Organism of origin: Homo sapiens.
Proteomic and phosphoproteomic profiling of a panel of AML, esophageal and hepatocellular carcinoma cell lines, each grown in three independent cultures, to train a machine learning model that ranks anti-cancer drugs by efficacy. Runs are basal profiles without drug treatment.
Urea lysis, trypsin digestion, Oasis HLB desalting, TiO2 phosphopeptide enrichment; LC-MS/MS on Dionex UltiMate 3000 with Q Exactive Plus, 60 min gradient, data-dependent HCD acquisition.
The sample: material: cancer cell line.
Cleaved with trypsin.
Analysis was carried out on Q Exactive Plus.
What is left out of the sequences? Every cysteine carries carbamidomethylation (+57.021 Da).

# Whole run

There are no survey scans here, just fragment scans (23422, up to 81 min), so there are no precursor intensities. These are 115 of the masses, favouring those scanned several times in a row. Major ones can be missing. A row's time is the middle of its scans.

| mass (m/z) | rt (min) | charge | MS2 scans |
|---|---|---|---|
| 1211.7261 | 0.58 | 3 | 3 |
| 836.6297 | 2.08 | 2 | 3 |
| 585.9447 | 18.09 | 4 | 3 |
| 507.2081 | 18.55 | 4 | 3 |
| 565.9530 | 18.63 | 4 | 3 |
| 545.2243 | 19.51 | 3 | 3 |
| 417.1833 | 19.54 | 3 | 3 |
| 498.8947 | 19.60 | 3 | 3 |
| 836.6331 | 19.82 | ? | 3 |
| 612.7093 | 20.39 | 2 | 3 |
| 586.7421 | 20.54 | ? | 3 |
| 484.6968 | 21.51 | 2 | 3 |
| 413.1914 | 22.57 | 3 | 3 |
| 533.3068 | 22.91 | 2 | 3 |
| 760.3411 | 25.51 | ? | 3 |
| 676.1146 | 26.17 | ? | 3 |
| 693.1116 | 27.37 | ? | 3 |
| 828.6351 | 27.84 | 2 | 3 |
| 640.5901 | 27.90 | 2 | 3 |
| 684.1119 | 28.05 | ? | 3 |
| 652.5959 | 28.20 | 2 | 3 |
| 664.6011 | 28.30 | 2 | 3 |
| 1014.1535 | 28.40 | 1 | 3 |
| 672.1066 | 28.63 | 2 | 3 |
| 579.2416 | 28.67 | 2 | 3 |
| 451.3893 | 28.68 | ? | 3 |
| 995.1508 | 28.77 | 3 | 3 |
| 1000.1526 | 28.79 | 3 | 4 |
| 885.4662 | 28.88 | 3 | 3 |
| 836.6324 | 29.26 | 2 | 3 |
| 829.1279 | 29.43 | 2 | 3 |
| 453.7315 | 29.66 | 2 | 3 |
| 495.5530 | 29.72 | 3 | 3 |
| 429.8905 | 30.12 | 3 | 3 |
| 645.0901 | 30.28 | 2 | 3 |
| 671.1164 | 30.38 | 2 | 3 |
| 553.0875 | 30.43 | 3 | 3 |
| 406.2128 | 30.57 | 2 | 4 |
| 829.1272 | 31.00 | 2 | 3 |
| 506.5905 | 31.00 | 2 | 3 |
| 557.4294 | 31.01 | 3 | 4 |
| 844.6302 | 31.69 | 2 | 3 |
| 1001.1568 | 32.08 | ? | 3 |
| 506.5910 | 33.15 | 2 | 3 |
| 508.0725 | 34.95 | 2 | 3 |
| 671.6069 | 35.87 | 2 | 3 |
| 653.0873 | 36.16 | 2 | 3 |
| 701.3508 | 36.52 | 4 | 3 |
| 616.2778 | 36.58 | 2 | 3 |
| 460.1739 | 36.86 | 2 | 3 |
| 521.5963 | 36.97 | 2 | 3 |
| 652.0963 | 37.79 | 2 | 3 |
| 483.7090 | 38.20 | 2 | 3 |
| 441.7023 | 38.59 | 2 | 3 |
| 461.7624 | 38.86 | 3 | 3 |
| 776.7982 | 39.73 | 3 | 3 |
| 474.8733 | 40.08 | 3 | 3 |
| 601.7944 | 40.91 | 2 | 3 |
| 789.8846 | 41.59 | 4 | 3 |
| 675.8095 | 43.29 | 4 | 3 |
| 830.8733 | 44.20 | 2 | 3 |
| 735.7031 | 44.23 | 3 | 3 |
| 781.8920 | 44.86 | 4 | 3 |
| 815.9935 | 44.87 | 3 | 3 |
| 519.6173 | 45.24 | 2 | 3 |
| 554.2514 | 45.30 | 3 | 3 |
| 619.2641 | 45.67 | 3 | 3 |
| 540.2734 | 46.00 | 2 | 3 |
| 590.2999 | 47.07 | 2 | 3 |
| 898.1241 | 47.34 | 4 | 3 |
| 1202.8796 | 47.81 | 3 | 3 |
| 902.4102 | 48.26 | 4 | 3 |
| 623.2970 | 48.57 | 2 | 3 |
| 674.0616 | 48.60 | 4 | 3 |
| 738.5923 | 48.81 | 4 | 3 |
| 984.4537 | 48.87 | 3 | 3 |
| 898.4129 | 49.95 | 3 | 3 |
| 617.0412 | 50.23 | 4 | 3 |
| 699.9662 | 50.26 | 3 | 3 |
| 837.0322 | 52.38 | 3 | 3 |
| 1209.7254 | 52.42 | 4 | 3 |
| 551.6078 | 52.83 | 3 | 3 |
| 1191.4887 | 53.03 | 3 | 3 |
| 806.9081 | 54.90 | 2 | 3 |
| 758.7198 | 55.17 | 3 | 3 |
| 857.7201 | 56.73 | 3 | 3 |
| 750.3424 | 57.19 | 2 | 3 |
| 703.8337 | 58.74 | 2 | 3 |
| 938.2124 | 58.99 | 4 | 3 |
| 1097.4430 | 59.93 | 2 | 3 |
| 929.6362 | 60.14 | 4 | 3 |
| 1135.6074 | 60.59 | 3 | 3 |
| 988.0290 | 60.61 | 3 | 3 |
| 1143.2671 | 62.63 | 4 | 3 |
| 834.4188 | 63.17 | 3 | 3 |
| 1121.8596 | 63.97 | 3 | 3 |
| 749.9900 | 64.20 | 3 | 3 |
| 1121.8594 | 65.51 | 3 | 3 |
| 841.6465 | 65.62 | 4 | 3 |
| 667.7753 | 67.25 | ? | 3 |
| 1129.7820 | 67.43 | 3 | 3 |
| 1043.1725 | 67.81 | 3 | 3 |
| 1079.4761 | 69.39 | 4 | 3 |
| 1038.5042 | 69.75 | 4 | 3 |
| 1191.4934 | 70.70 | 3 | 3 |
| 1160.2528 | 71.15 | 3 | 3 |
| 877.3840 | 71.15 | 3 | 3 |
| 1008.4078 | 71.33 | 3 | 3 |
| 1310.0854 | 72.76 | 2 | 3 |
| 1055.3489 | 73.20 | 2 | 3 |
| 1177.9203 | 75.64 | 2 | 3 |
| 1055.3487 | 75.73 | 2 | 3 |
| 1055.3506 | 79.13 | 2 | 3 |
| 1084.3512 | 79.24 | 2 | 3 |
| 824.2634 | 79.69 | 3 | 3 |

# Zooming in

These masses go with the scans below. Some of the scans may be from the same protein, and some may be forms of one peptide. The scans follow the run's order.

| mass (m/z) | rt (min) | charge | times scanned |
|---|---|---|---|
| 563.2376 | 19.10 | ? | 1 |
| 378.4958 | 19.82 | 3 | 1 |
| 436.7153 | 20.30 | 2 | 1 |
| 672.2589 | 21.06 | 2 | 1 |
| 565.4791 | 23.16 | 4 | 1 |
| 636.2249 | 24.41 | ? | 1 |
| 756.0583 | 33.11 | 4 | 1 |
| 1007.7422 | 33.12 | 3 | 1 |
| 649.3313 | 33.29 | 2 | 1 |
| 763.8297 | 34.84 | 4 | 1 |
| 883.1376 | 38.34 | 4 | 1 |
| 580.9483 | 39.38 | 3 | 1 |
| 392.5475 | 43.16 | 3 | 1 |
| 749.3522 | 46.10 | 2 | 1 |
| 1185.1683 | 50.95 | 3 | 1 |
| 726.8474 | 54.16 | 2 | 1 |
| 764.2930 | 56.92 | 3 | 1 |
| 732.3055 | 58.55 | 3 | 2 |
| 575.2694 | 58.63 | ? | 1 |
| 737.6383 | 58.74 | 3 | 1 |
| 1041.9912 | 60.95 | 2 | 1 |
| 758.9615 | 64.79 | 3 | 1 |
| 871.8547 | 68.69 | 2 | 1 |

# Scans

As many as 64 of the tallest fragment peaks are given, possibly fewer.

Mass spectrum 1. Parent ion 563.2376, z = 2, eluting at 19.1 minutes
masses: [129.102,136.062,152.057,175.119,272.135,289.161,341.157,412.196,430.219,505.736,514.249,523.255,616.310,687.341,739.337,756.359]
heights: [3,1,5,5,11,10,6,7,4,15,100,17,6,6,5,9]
Peptide: RDS[Phospho]APTENR - 0.99
Protein: Rho guanine nucleotide exchange factor 18 (ARHGEF18, Q6ZSZ5)
Peak assignments: 175.119 [y1], 272.135 [b2], 289.161 [y2], 341.157 [b3-H3PO4], 412.196 [b4-H3PO4], 514.249 [parent-H3PO4++], 616.310 [y5], 687.341 [y6], 739.337 [b7-H3PO4], 756.359 [y7-H3PO4]

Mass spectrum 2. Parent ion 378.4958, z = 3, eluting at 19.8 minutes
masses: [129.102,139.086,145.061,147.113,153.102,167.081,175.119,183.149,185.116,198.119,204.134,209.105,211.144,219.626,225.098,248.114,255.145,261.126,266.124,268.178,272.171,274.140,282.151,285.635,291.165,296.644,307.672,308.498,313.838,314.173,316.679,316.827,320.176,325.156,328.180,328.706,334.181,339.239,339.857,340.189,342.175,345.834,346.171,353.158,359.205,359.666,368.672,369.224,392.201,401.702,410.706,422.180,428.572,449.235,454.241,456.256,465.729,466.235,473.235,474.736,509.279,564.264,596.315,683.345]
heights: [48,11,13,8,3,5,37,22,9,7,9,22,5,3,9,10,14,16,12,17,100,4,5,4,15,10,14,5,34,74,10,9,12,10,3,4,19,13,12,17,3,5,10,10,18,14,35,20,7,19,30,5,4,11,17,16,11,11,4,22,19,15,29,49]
Peptide: SGAHSS[Phospho]ASPPR - 0.65 / SGAHSSAS[Phospho]PPR - 0.30
Protein: Negative elongation factor E (NELFE, P18615)
Peak assignments (best match): 145.061 [b2], 175.119 [y1], 185.116 [y3++], 219.626 [y4-H2O++], 255.145 [y2-NH3], 266.124 [GAH internal], 272.171 [y2], 342.175 [y7-H3PO4++], 345.834 [parent-H3PO4+++], 353.158 [b4], 369.224 [y3], 410.706 [y8-H3PO4++], 422.180 [b5-H2O], 456.256 [y4], 474.736 [y10-H3PO4++], 509.279 [y5-H2O], 596.315 [y6-H3PO4], 683.345 [y7-H3PO4]

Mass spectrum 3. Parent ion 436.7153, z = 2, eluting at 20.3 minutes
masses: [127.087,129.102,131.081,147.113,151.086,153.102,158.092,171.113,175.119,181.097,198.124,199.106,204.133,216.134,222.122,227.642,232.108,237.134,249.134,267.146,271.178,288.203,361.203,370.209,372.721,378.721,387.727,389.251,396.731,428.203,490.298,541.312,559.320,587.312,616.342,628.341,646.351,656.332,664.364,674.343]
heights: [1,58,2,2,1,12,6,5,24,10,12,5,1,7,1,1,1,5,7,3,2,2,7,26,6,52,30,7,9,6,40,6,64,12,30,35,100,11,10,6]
Peptide: KSS[Phospho]TTLR - 0.98
Protein: Serine/threonine-protein kinase D2 (PRKD2, Q9BZL6)
Peak assignments: 158.092 [y1-NH3], 175.119 [y1], 198.124 [b2-H2O], 199.106 [b2-NH3], 216.134 [b2], 271.178 [y2-NH3], 288.203 [y2], 387.727 [parent-H3PO4++], 389.251 [y3], 428.203 [parent-NH3++], 490.298 [y4], 559.320 [y5-H3PO4], 646.351 [y6-H3PO4]

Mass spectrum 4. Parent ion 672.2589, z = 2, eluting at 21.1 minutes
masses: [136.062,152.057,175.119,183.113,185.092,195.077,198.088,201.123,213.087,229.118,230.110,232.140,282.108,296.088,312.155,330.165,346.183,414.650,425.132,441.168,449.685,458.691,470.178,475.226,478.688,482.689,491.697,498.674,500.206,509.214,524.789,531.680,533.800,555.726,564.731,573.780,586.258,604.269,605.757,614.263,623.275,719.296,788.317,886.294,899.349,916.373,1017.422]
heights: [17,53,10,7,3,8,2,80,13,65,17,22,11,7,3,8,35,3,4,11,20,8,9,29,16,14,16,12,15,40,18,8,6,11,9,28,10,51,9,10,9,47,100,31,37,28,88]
Peptide: VETQS[Phospho]DEENGR - 0.99
Protein: DNA-binding protein Ikaros (IKZF1, Q13422)
Peak assignments: 175.119 [y1], 201.123 [a2], 229.118 [b2], 232.140 [y2], 312.155 [b3-H2O], 330.165 [b3], 346.183 [y3], 458.691 [y8-H3PO4++], 475.226 [y4], 498.674 [y8-H2O++], 509.214 [y9-H3PO4++], 586.258 [y5-H2O], 604.269 [y5], 623.275 [parent-H3PO4++], 719.296 [y6], 788.317 [y7-H3PO4], 886.294 [y7], 916.373 [y8-H3PO4], 1017.422 [y9-H3PO4]

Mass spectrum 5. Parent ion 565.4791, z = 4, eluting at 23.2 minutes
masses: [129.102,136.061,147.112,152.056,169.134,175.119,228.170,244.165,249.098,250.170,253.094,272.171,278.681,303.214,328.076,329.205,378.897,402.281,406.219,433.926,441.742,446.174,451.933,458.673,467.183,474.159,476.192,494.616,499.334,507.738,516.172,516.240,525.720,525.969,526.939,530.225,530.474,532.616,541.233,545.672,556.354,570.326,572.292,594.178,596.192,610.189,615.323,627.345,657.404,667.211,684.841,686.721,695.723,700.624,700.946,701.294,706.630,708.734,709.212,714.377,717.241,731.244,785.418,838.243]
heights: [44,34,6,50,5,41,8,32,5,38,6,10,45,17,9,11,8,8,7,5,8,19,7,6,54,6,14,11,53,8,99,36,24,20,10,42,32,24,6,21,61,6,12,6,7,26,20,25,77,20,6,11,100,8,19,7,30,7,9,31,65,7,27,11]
Peptide: AS[Phospho]DDEHDEHDENGATGPVKR - 0.90
Protein: Lupus La protein (SSB, P05455)
Peak assignments: 175.119 [y1], 250.170 [y4++], 278.681 [y5++], 303.214 [y2], 329.205 [y6++], 402.281 [y3], 441.742 [y9-NH3++], 499.334 [y4], 556.354 [y5], 572.292 [y11++], 657.404 [y6], 717.241 [b13-H3PO4++]

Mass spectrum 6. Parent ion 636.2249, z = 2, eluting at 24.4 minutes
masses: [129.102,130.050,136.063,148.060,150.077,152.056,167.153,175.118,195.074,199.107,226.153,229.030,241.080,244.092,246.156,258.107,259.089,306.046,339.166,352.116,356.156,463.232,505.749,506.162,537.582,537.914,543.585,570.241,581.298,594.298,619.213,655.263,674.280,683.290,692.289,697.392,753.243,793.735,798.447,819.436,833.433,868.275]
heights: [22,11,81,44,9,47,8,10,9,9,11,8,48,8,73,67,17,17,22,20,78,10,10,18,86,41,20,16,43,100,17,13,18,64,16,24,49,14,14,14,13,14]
Peptide: TPS[Phospho]ASNDDQQE - 0.55 / T[Phospho]PSASNDDQQE - 0.25 / TPSAS[Phospho]NDDQQE - 0.20
Protein: Small glutamine-rich tetratricopeptide repeat-containing protein alpha (SGTA, O43765)
Peak assignments (best match): 130.050 [y1-H2O], 148.060 [y1], 199.107 [b2], 258.107 [y2-H2O], 259.089 [y2-NH3], 339.166 [b4-H3PO4], 506.162 [b5-H2O], 655.263 [b7-H3PO4], 753.243 [b7], 868.275 [b8]

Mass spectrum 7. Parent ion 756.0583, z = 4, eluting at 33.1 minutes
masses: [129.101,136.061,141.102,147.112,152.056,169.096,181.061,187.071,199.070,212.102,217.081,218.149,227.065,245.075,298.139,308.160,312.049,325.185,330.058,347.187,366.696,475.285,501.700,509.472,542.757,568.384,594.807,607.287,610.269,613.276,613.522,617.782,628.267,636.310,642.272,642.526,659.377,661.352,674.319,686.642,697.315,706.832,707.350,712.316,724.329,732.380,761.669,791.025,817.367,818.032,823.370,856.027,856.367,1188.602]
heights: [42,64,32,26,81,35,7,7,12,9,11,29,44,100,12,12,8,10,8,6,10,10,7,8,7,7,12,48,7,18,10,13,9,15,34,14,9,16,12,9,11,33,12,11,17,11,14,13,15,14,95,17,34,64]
Peptide: EDLPAENGETKTEES[Phospho]PAS[Phospho]DEAGEKEAK - 0.65 / EDLPAENGET[Phospho]KTEESPAS[Phospho]DEAGEKEAK - 0.10 / EDLPAENGETKT[Phospho]EESPAS[Phospho]DEAGEKEAK - 0.05
Protein: Non-histone chromosomal protein HMG-14 (HMGN1, P05114)
Peak assignments (best match): 129.101 [y1-H2O], 147.112 [y1], 217.081 [a2], 218.149 [y2], 227.065 [b2-H2O], 245.075 [b2], 298.139 [PAE internal], 347.187 [y3], 366.696 [y7++], 475.285 [y4], 607.287 [y12-H3PO4++], 661.352 [y6], 732.380 [y7]

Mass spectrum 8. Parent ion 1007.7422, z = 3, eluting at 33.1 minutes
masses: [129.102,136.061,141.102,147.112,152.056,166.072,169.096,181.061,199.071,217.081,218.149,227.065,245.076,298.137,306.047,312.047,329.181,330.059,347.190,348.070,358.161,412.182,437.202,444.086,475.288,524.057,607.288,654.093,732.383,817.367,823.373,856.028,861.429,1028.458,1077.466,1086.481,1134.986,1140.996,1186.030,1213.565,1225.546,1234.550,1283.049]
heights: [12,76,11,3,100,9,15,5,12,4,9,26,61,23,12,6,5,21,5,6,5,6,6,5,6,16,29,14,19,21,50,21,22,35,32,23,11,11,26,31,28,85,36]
Peptide: EDLPAENGETKTEES[Phospho]PAS[Phospho]DEAGEKEAK - 0.75 / EDLPAENGETKT[Phospho]EESPAS[Phospho]DEAGEKEAK - 0.05 / EDLPAENGET[Phospho]KTEESPAS[Phospho]DEAGEKEAK - 0.05
Protein: Non-histone chromosomal protein HMG-14 (HMGN1, P05114)
Peak assignments (best match): 129.102 [y1-H2O], 147.112 [y1], 217.081 [a2], 218.149 [y2], 227.065 [b2-H2O], 245.076 [b2], 298.137 [PAE internal], 329.181 [y3-H2O], 347.190 [y3], 358.161 [b3], 412.182 [PAEN internal], 437.202 [b4-H2O], 475.288 [y4], 607.288 [y12-H3PO4++], 732.383 [y7], 861.429 [y8], 1134.986 [y21-H3PO4++], 1213.565 [y12-H3PO4]

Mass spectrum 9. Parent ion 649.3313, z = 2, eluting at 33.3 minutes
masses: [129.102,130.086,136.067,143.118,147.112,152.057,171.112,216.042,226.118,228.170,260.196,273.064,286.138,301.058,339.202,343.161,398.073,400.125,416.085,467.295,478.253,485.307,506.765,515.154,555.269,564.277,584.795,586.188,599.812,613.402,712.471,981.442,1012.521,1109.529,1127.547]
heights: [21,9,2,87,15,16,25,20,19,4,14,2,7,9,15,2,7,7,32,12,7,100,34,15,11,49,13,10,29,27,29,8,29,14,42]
Peptide: AVDGY[Phospho]VKPQIK - 0.99
Protein: Signal transducer and activator of transcription 5A (STAT5A, P42229) (or a close relative)
Peak assignments: 129.102 [y1-H2O], 130.086 [y1-NH3], 143.118 [a2], 147.112 [y1], 171.112 [b2], 216.042 [Y(ph) immonium], 226.118 [PQ internal], 228.170 [VK internal], 260.196 [y2], 273.064 [GY[Phospho]-CO internal], 286.138 [b3], 301.058 [GY[Phospho] internal], 339.202 [PQI internal], 343.161 [b4], 400.125 [GY[Phospho]V internal], 416.085 [DGY[Phospho] internal], 467.295 [y4-H2O], 478.253 [y7++], 485.307 [y4], 506.765 [y8++], 515.154 [VDGY[Phospho] internal], 555.269 [y9-H2O++], 564.277 [y9++], 586.188 [b5], 613.402 [y5], 712.471 [y6], 1012.521 [y8], 1109.529 [y9-H2O], 1127.547 [y9]

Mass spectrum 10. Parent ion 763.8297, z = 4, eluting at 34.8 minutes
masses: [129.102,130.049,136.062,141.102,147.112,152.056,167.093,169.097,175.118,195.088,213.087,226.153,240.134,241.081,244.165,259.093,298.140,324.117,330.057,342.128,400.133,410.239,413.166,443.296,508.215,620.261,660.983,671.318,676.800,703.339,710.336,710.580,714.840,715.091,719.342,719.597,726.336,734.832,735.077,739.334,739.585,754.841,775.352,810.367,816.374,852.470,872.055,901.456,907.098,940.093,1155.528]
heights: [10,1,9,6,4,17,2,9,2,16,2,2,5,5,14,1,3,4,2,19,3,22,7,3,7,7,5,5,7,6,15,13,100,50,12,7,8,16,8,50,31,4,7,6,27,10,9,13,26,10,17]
Peptide: HGSEEARPQSCLVGSATGRPGGEGS[Phospho]PS[Phospho]PK - 0.60 / HGSEEARPQSCLVGS[Phospho]ATGRPGGEGSPS[Phospho]PK - 0.15 / HGSEEARPQSCLVGSAT[Phospho]GRPGGEGSPS[Phospho]PK - 0.10
Protein: Serine/threonine-protein kinase PAK 6 (PAK6, Q9NQU5)
Peak assignments (best match): 129.102 [y1-H2O], 147.112 [y1], 167.093 [a2], 195.088 [b2], 226.153 [y2-H2O], 244.165 [y2], 410.239 [y4-H3PO4], 508.215 [y4], 620.261 [b11++], 660.983 [b19+++], 676.800 [b12++], 726.336 [b13++], 739.334 [parent-H3PO4++++], 739.585 [parent-H3PO4++++ iso1], 754.841 [b14++]

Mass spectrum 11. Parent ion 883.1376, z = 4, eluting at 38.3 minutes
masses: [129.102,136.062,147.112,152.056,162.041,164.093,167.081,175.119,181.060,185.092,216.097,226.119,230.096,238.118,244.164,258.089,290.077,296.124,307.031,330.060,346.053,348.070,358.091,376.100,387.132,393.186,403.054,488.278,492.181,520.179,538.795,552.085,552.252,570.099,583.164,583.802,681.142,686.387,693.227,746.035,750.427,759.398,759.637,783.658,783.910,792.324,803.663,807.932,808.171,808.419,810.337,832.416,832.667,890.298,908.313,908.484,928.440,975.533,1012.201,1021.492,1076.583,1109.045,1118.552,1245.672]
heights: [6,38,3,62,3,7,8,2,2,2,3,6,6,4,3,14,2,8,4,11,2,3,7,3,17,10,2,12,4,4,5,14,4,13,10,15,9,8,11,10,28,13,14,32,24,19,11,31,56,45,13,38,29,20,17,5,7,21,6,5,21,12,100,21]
Peptide: HS[Phospho]SVSDSQPCEPPSVGTEYSQGASPQPQHQLK - 0.40 / HSS[Phospho]VSDSQPCEPPSVGTEYSQGASPQPQHQLK - 0.25 / HSSVS[Phospho]DSQPCEPPSVGTEYSQGASPQPQHQLK - 0.20
Protein: Homeobox protein cut-like 1 (CUX1, P39880)
Peak assignments (best match): 129.102 [y1-H2O], 147.112 [y1], 216.097 [GAS internal], 387.132 [PCE internal], 393.186 [b4-H3PO4], 488.278 [y8++], 693.227 [b6], 746.035 [y21+++], 750.427 [y6], 810.337 [b8-H3PO4], 890.298 [b8-H2O], 908.313 [b8], 928.440 [y17++], 975.533 [y8], 1021.492 [y19++], 1118.552 [y21++]

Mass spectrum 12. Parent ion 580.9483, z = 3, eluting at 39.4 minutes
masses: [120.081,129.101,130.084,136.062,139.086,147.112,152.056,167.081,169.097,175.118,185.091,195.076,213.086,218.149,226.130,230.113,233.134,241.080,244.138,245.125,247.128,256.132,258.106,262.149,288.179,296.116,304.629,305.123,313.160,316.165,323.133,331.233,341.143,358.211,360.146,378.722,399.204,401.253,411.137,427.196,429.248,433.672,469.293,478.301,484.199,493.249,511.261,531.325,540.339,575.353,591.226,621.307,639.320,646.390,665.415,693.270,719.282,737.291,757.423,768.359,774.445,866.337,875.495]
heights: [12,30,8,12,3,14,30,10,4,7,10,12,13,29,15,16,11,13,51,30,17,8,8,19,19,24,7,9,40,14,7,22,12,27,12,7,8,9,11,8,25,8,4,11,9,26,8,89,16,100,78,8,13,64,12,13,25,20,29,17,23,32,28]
Peptide: RSS[Phospho]PTQETQAPFIAK - 0.80 / RS[Phospho]SPTQETQAPFIAK - 0.20
Protein: Isoform 5 of Zinc finger protein 185 (ZNF185, O15231-5)
Peak assignments (best match): 120.081 [F immonium], 129.101 [y1-H2O], 130.084 [y1-NH3], 147.112 [y1], 169.097 [AP internal], 218.149 [y2], 226.130 [b2-H2O], 230.113 [TQ internal], 244.138 [b2], 256.132 [b5-H3PO4++], 258.106 [QE internal], 288.179 [y5++], 296.116 [b5-H2O++], 305.123 [b5++], 313.160 [b3-H3PO4], 316.165 [APF internal], 331.233 [y3], 358.211 [PFI internal], 360.146 [b6-H2O++], 411.137 [b3], 429.248 [y8-H2O++], 433.672 [b7++], 478.301 [y4], 484.199 [b8++], 511.261 [b5-H3PO4], 575.353 [y5], 591.226 [b5-H2O], 639.320 [b6-H3PO4], 646.390 [y6], 719.282 [b6-H2O], 737.291 [b6], 757.423 [y7-NH3], 768.359 [b7-H3PO4], 774.445 [y7], 866.337 [b7], 875.495 [y8]

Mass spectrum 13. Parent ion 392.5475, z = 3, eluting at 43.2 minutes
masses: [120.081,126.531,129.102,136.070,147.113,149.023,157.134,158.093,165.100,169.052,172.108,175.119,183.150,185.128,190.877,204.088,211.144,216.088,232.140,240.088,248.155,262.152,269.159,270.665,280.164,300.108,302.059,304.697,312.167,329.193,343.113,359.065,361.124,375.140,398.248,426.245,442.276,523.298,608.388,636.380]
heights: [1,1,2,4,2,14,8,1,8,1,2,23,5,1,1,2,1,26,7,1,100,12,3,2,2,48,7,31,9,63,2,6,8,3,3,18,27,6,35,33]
Peptide: RSLS[Phospho]PILPGR - 0.85 / RS[Phospho]LSPILPGR - 0.10
Protein: Rho guanine nucleotide exchange factor 18 (ARHGEF18, Q6ZSZ5)
Peak assignments (best match): 158.093 [y1-NH3], 165.100 [y3++], 175.119 [y1], 232.140 [y2], 262.152 [b5-H3PO4++], 312.167 [y3-NH3], 329.193 [y3], 426.245 [b4-H3PO4], 442.276 [y4], 523.298 [b5-H3PO4], 636.380 [b6-H3PO4]

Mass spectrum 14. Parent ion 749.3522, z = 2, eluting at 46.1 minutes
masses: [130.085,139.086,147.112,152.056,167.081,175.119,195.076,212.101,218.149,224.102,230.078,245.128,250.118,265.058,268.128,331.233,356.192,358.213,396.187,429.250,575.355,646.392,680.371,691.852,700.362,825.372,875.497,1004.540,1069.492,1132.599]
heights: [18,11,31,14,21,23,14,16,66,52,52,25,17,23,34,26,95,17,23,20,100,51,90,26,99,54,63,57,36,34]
Peptide: S[Phospho]PTQETQAPFIAK - 0.99
Protein: Isoform 5 of Zinc finger protein 185 (ZNF185, O15231-5) (or a close relative)
Peak assignments: 130.085 [y1-NH3], 147.112 [y1], 167.081 [b2-H3PO4], 218.149 [y2], 245.128 [PF internal], 265.058 [b2], 268.128 [b3-H3PO4], 331.233 [y3], 358.213 [PFI internal], 396.187 [b4-H3PO4], 429.250 [y8-H2O++], 575.355 [y5], 646.392 [y6], 700.362 [parent-H3PO4++], 825.372 [b8-H3PO4], 875.497 [y8], 1004.540 [y9], 1069.492 [b10-H3PO4], 1132.599 [y10]

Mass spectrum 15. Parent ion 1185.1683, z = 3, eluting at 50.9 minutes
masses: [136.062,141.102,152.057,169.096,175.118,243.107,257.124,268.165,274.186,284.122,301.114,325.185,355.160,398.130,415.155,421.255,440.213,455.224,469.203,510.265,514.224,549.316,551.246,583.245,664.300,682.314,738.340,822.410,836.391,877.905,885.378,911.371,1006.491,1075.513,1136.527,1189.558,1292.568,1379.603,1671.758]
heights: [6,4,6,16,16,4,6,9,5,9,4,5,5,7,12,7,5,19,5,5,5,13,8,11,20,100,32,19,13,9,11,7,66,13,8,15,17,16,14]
Peptide: GGQGDPAVPTQQPADPST[Phospho]PEQQNS[Phospho]PSGSEQFVR - 0.50 / GGQGDPAVPTQQPADPS[Phospho]TPEQQNS[Phospho]PSGSEQFVR - 0.40
Protein: Isoform 5 of Zinc finger protein 185 (ZNF185, O15231-5) (or a close relative)
Peak assignments (best match): 141.102 [PA-CO internal], 169.096 [PA internal], 175.118 [y1], 243.107 [b3], 257.124 [QQ internal], 268.165 [PAV internal], 274.186 [y2], 284.122 [DPA internal], 301.114 [QGD internal], 355.160 [PEQ internal], 398.130 [b5-NH3], 415.155 [b5], 421.255 [y3], 455.224 [y8++], 549.316 [y4], 583.245 [b7], 664.300 [b8-H2O], 682.314 [b8], 822.410 [y7], 836.391 [y15-H3PO4++], 885.378 [y15++], 1006.491 [y9], 1075.513 [y10-H3PO4], 1136.527 [b12], 1189.558 [y11-H3PO4], 1671.758 [y15-H3PO4]

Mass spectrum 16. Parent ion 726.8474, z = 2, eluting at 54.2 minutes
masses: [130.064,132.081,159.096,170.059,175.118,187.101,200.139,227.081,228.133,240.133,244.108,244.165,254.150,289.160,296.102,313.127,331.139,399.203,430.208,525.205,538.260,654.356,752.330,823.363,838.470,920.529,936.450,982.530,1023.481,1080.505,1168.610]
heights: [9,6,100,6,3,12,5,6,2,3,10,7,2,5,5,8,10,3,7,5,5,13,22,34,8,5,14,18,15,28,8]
Peptide: SVWGSLAVQNS[Phospho]PK - 0.99
Protein: Negative elongation factor E (NELFE, P18615)
Peak assignments: 200.139 [VQ-CO internal], 228.133 [VQ internal], 244.108 [WG internal], 244.165 [y2], 313.127 [WGS-H2O internal], 331.139 [WGS internal], 430.208 [b4], 525.205 [y4], 654.356 [y6-H3PO4], 752.330 [y6], 823.363 [y7], 838.470 [y8-H3PO4], 936.450 [y8], 982.530 [y10-H3PO4], 1023.481 [y9], 1080.505 [y10], 1168.610 [y11-H3PO4]

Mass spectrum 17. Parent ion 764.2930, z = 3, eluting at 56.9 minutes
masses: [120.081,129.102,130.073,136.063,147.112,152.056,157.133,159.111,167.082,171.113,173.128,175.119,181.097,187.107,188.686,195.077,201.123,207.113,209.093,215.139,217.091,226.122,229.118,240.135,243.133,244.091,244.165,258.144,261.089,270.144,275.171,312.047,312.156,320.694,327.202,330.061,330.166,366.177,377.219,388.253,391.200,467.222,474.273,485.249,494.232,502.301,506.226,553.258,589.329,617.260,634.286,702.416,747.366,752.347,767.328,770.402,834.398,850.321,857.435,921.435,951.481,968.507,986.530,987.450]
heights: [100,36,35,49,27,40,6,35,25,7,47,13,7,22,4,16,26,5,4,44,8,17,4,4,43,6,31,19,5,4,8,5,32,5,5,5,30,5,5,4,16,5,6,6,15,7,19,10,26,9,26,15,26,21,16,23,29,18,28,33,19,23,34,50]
Peptide: SVAS[Phospho]NQS[Phospho]EMEFSSLQDM[Oxidation]PK - 0.75 / SVASNQS[Phospho]EMEFS[Phospho]SLQDM[Oxidation]PK - 0.10
Protein: Cell cycle and apoptosis regulator protein 2 (CCAR2, Q8N163)
Peak assignments (best match): 120.081 [F immonium], 129.102 [y1-H2O], 147.112 [y1], 159.111 [a2], 187.107 [b2], 240.135 [b3-H2O], 244.165 [y2], 258.144 [b3], 327.202 [y3-CH4SO], 391.200 [y3], 506.226 [y4], 617.260 [y5-NH3], 634.286 [y5], 747.366 [y6], 770.402 [y7-CH4SO], 834.398 [y7], 857.435 [y8-CH4SO], 921.435 [y8]

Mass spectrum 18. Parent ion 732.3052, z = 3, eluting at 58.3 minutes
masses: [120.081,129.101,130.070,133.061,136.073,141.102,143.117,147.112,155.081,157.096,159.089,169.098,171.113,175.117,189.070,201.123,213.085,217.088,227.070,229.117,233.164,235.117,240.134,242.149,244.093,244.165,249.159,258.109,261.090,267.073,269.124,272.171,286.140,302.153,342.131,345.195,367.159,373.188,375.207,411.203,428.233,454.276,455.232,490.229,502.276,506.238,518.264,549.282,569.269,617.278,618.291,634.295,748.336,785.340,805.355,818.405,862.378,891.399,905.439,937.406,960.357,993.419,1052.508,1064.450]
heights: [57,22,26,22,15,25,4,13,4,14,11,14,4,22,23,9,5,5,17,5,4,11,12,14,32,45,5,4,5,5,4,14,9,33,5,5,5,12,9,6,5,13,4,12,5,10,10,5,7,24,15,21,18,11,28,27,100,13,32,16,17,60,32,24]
Peptide: S[Phospho]VASNQSEMEFSSLQDMPK - 0.98
Protein: Cell cycle and apoptosis regulator protein 2 (CCAR2, Q8N163)
Peak assignments: 120.081 [F immonium], 129.101 [y1-H2O], 147.112 [y1], 169.098 [b2-H3PO4], 240.134 [b3-H3PO4], 244.165 [y2], 267.073 [b2], 375.207 [y3], 490.229 [y4], 569.269 [b6-H3PO4], 618.291 [y5], 785.340 [b8-H3PO4], 818.405 [y7], 905.439 [y8], 1052.508 [y9]

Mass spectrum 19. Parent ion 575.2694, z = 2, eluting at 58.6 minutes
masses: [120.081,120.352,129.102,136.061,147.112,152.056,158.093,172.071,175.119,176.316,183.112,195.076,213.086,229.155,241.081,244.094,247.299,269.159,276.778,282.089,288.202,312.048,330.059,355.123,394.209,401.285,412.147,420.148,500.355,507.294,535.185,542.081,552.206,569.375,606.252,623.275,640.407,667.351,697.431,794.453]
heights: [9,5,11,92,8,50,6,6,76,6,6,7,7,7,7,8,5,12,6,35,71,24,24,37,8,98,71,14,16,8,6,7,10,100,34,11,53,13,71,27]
Peptide: [Gln->pyro-Glu]-QENGAS[Phospho]VILR - 0.99
Protein: Elongation factor 1-delta (EEF1D, P29692)
Peak assignments: 158.093 [y1-NH3], 172.071 [NG internal], 175.119 [y1], 213.086 [a2], 241.081 [b2], 244.094 [EN internal], 288.202 [y2], 355.123 [b3], 401.285 [y3], 412.147 [b4], 500.355 [y4], 552.206 [b6-H3PO4], 569.375 [y5-H3PO4], 640.407 [y6-H3PO4], 667.351 [y5], 697.431 [y7-H3PO4]

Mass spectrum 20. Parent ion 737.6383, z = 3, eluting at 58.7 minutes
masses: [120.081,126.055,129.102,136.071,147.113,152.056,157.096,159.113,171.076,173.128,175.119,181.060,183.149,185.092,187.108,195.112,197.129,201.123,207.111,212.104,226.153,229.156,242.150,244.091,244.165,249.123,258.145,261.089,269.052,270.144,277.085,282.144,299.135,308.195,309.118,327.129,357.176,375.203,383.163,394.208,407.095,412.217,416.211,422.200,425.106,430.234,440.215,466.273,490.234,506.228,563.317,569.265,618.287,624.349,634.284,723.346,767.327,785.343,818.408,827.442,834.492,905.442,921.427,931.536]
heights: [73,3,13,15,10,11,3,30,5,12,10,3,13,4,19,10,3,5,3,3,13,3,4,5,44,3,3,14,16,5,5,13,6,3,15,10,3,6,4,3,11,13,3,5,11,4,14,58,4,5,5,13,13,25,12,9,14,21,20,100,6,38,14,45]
Against scan 18, this peptide measures about 16.00 Da heavier. The peaks in common include that scan's y1, y2, y3, y4, y5, y7 and y8.
Peptide: SVAS[Phospho]NQSEM[Oxidation]EFSSLQDMPK - 0.85 / SVASNQS[Phospho]EM[Oxidation]EFSSLQDMPK - 0.15
Protein: Cell cycle and apoptosis regulator protein 2 (CCAR2, Q8N163)
Peak assignments (best match): 120.081 [F immonium], 129.102 [y1-H2O], 147.113 [y1], 159.113 [a2], 187.108 [b2], 226.153 [y2-H2O], 244.165 [y2], 258.145 [b3], 357.176 [LQD internal], 375.203 [y3], 416.211 [SSLQ internal], 490.234 [y4], 569.265 [b6-H3PO4], 618.287 [y5], 785.343 [b8-H3PO4], 818.408 [y7], 905.442 [y8]

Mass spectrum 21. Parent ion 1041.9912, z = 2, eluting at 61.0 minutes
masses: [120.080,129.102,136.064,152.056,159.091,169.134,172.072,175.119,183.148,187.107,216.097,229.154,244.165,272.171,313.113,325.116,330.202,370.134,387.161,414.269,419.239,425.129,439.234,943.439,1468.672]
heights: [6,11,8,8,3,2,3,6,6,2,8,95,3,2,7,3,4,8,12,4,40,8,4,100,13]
Peptide: unassigned

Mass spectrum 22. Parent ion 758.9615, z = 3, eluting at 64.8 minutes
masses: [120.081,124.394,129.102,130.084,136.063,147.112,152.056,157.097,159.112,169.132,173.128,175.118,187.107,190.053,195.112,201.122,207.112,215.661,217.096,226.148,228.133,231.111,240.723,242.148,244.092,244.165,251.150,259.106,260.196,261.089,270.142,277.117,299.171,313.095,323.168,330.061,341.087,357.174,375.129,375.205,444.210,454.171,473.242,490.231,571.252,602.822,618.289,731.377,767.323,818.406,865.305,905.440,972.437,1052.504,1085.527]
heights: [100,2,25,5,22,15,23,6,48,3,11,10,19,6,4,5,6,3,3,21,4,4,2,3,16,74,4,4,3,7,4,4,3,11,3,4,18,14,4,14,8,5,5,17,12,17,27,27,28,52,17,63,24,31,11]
Relative to scan 18, the neutral mass is about 79.97 Da heavier. Recurring here: that scan's y1, y2, y3, y4, y5, y7, y8 and y9.
Peptide: SVAS[Phospho]NQS[Phospho]EMEFSSLQDMPK - 0.90
Protein: Cell cycle and apoptosis regulator protein 2 (CCAR2, Q8N163)
Peak assignments: 120.081 [F immonium], 129.102 [y1-H2O], 147.112 [y1], 159.112 [a2], 173.128 [SL-CO internal], 187.107 [b2], 201.122 [SL internal], 242.148 [LQ internal], 244.092 [QD internal], 244.165 [y2], 259.106 [EF-H2O internal], 261.089 [EM internal], 277.117 [EF internal], 357.174 [LQD internal], 375.205 [y3], 444.210 [SLQD internal], 490.231 [y4], 618.289 [y5], 731.377 [y6], 818.406 [y7], 865.305 [b8-H3PO4], 905.440 [y8], 1052.504 [y9]

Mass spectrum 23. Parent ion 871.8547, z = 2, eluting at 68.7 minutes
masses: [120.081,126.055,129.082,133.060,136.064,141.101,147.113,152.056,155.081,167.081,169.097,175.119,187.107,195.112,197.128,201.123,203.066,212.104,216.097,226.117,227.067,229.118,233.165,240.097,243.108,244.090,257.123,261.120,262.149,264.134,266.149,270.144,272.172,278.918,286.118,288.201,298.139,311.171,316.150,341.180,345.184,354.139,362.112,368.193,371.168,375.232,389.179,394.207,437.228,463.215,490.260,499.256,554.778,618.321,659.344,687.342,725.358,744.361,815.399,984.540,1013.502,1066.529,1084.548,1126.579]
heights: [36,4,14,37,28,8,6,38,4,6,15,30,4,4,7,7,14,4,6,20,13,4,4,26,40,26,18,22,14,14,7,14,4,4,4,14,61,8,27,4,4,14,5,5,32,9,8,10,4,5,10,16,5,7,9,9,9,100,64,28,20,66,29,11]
Peptide: DSLFS[Phospho]SLAGS[Phospho]QDLSR - 0.70 / DSLFSS[Phospho]LAGS[Phospho]QDLSR - 0.25
Protein: Rho guanine nucleotide exchange factor 18 (ARHGEF18, Q6ZSZ5)
Peak assignments (best match): 120.081 [F immonium], 175.119 [y1], 203.066 [b2], 262.149 [y2], 298.139 [b3-H2O], 316.150 [b3], 375.232 [y3], 463.215 [b4], 490.260 [y4], 618.321 [y5], 687.342 [y6-H3PO4], 744.361 [y7-H3PO4], 815.399 [y8-H3PO4]

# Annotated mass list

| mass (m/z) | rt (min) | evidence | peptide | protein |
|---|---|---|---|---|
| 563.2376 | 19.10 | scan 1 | RDS[Phospho]APTENR | ARHGEF18 |
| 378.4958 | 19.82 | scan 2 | SGAHSS[Phospho]ASPPR (site uncertain) | NELFE |
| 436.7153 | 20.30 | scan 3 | KSS[Phospho]TTLR | PRKD2 |
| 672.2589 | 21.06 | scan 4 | VETQS[Phospho]DEENGR | IKZF1 |
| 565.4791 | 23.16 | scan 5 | AS[Phospho]DDEHDEHDENGATGPVKR | SSB |
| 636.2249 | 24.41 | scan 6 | TPS[Phospho]ASNDDQQE (site uncertain) | SGTA |
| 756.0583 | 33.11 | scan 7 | EDLPAENGETKTEES[Phospho]PAS[Phospho]DEAGEKEAK (site uncertain) | HMGN1 |
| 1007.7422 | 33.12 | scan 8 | EDLPAENGETKTEES[Phospho]PAS[Phospho]DEAGEKEAK (site uncertain) | HMGN1 |
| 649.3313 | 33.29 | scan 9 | AVDGY[Phospho]VKPQIK | STAT5A (or a close relative) |
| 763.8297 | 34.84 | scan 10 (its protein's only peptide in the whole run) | HGSEEARPQSCLVGSATGRPGGEGS[Phospho]PS[Phospho]PK (site uncertain) | PAK6 (rests on one peptide) |
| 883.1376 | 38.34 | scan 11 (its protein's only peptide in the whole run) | HS[Phospho]SVSDSQPCEPPSVGTEYSQGASPQPQHQLK (site uncertain) | CUX1 (rests on one peptide) |
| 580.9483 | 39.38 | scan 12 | RSS[Phospho]PTQETQAPFIAK (site uncertain) | ZNF185 |
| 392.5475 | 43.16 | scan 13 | RSLS[Phospho]PILPGR (site uncertain) | ARHGEF18 |
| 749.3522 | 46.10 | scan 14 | S[Phospho]PTQETQAPFIAK | ZNF185 (or a close relative) |
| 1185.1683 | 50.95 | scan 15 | GGQGDPAVPTQQPADPST[Phospho]PEQQNS[Phospho]PSGSEQFVR (site uncertain) | ZNF185 (or a close relative) |
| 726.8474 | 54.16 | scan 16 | SVWGSLAVQNS[Phospho]PK | NELFE |
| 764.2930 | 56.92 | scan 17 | SVAS[Phospho]NQS[Phospho]EMEFSSLQDM[Oxidation]PK (site uncertain) | CCAR2 |
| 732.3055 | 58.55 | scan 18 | S[Phospho]VASNQSEMEFSSLQDMPK | CCAR2 |
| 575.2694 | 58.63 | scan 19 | [Gln->pyro-Glu]-QENGAS[Phospho]VILR | EEF1D |
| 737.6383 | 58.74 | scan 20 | SVAS[Phospho]NQSEM[Oxidation]EFSSLQDMPK (site uncertain) | CCAR2 |
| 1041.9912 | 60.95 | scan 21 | unlabelled | - |
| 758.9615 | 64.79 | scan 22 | SVAS[Phospho]NQS[Phospho]EMEFSSLQDMPK | CCAR2 |
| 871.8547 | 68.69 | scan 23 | DSLFS[Phospho]SLAGS[Phospho]QDLSR (site uncertain) | ARHGEF18 |

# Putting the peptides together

- Scans 1, 13 and 23: 3 peptides of Rho guanine nucleotide exchange factor 18 (ARHGEF18, Q6ZSZ5). These scans cover residues 62-76, 1200-1208 and 1288-1297 of its 1361 residues.
- Scans 2 and 16: 2 peptides of Negative elongation factor E (NELFE, P18615). These scans cover residues 174-184 and 343-355 of its 380 residues.
- Scans 12, 14 and 15: 3 peptides of Isoform 5 of Zinc finger protein 185 (ZNF185, O15231-5). These scans cover residues 41-55 and 275-307 of its 468 residues. 2 of the peptides could also come from a close relative.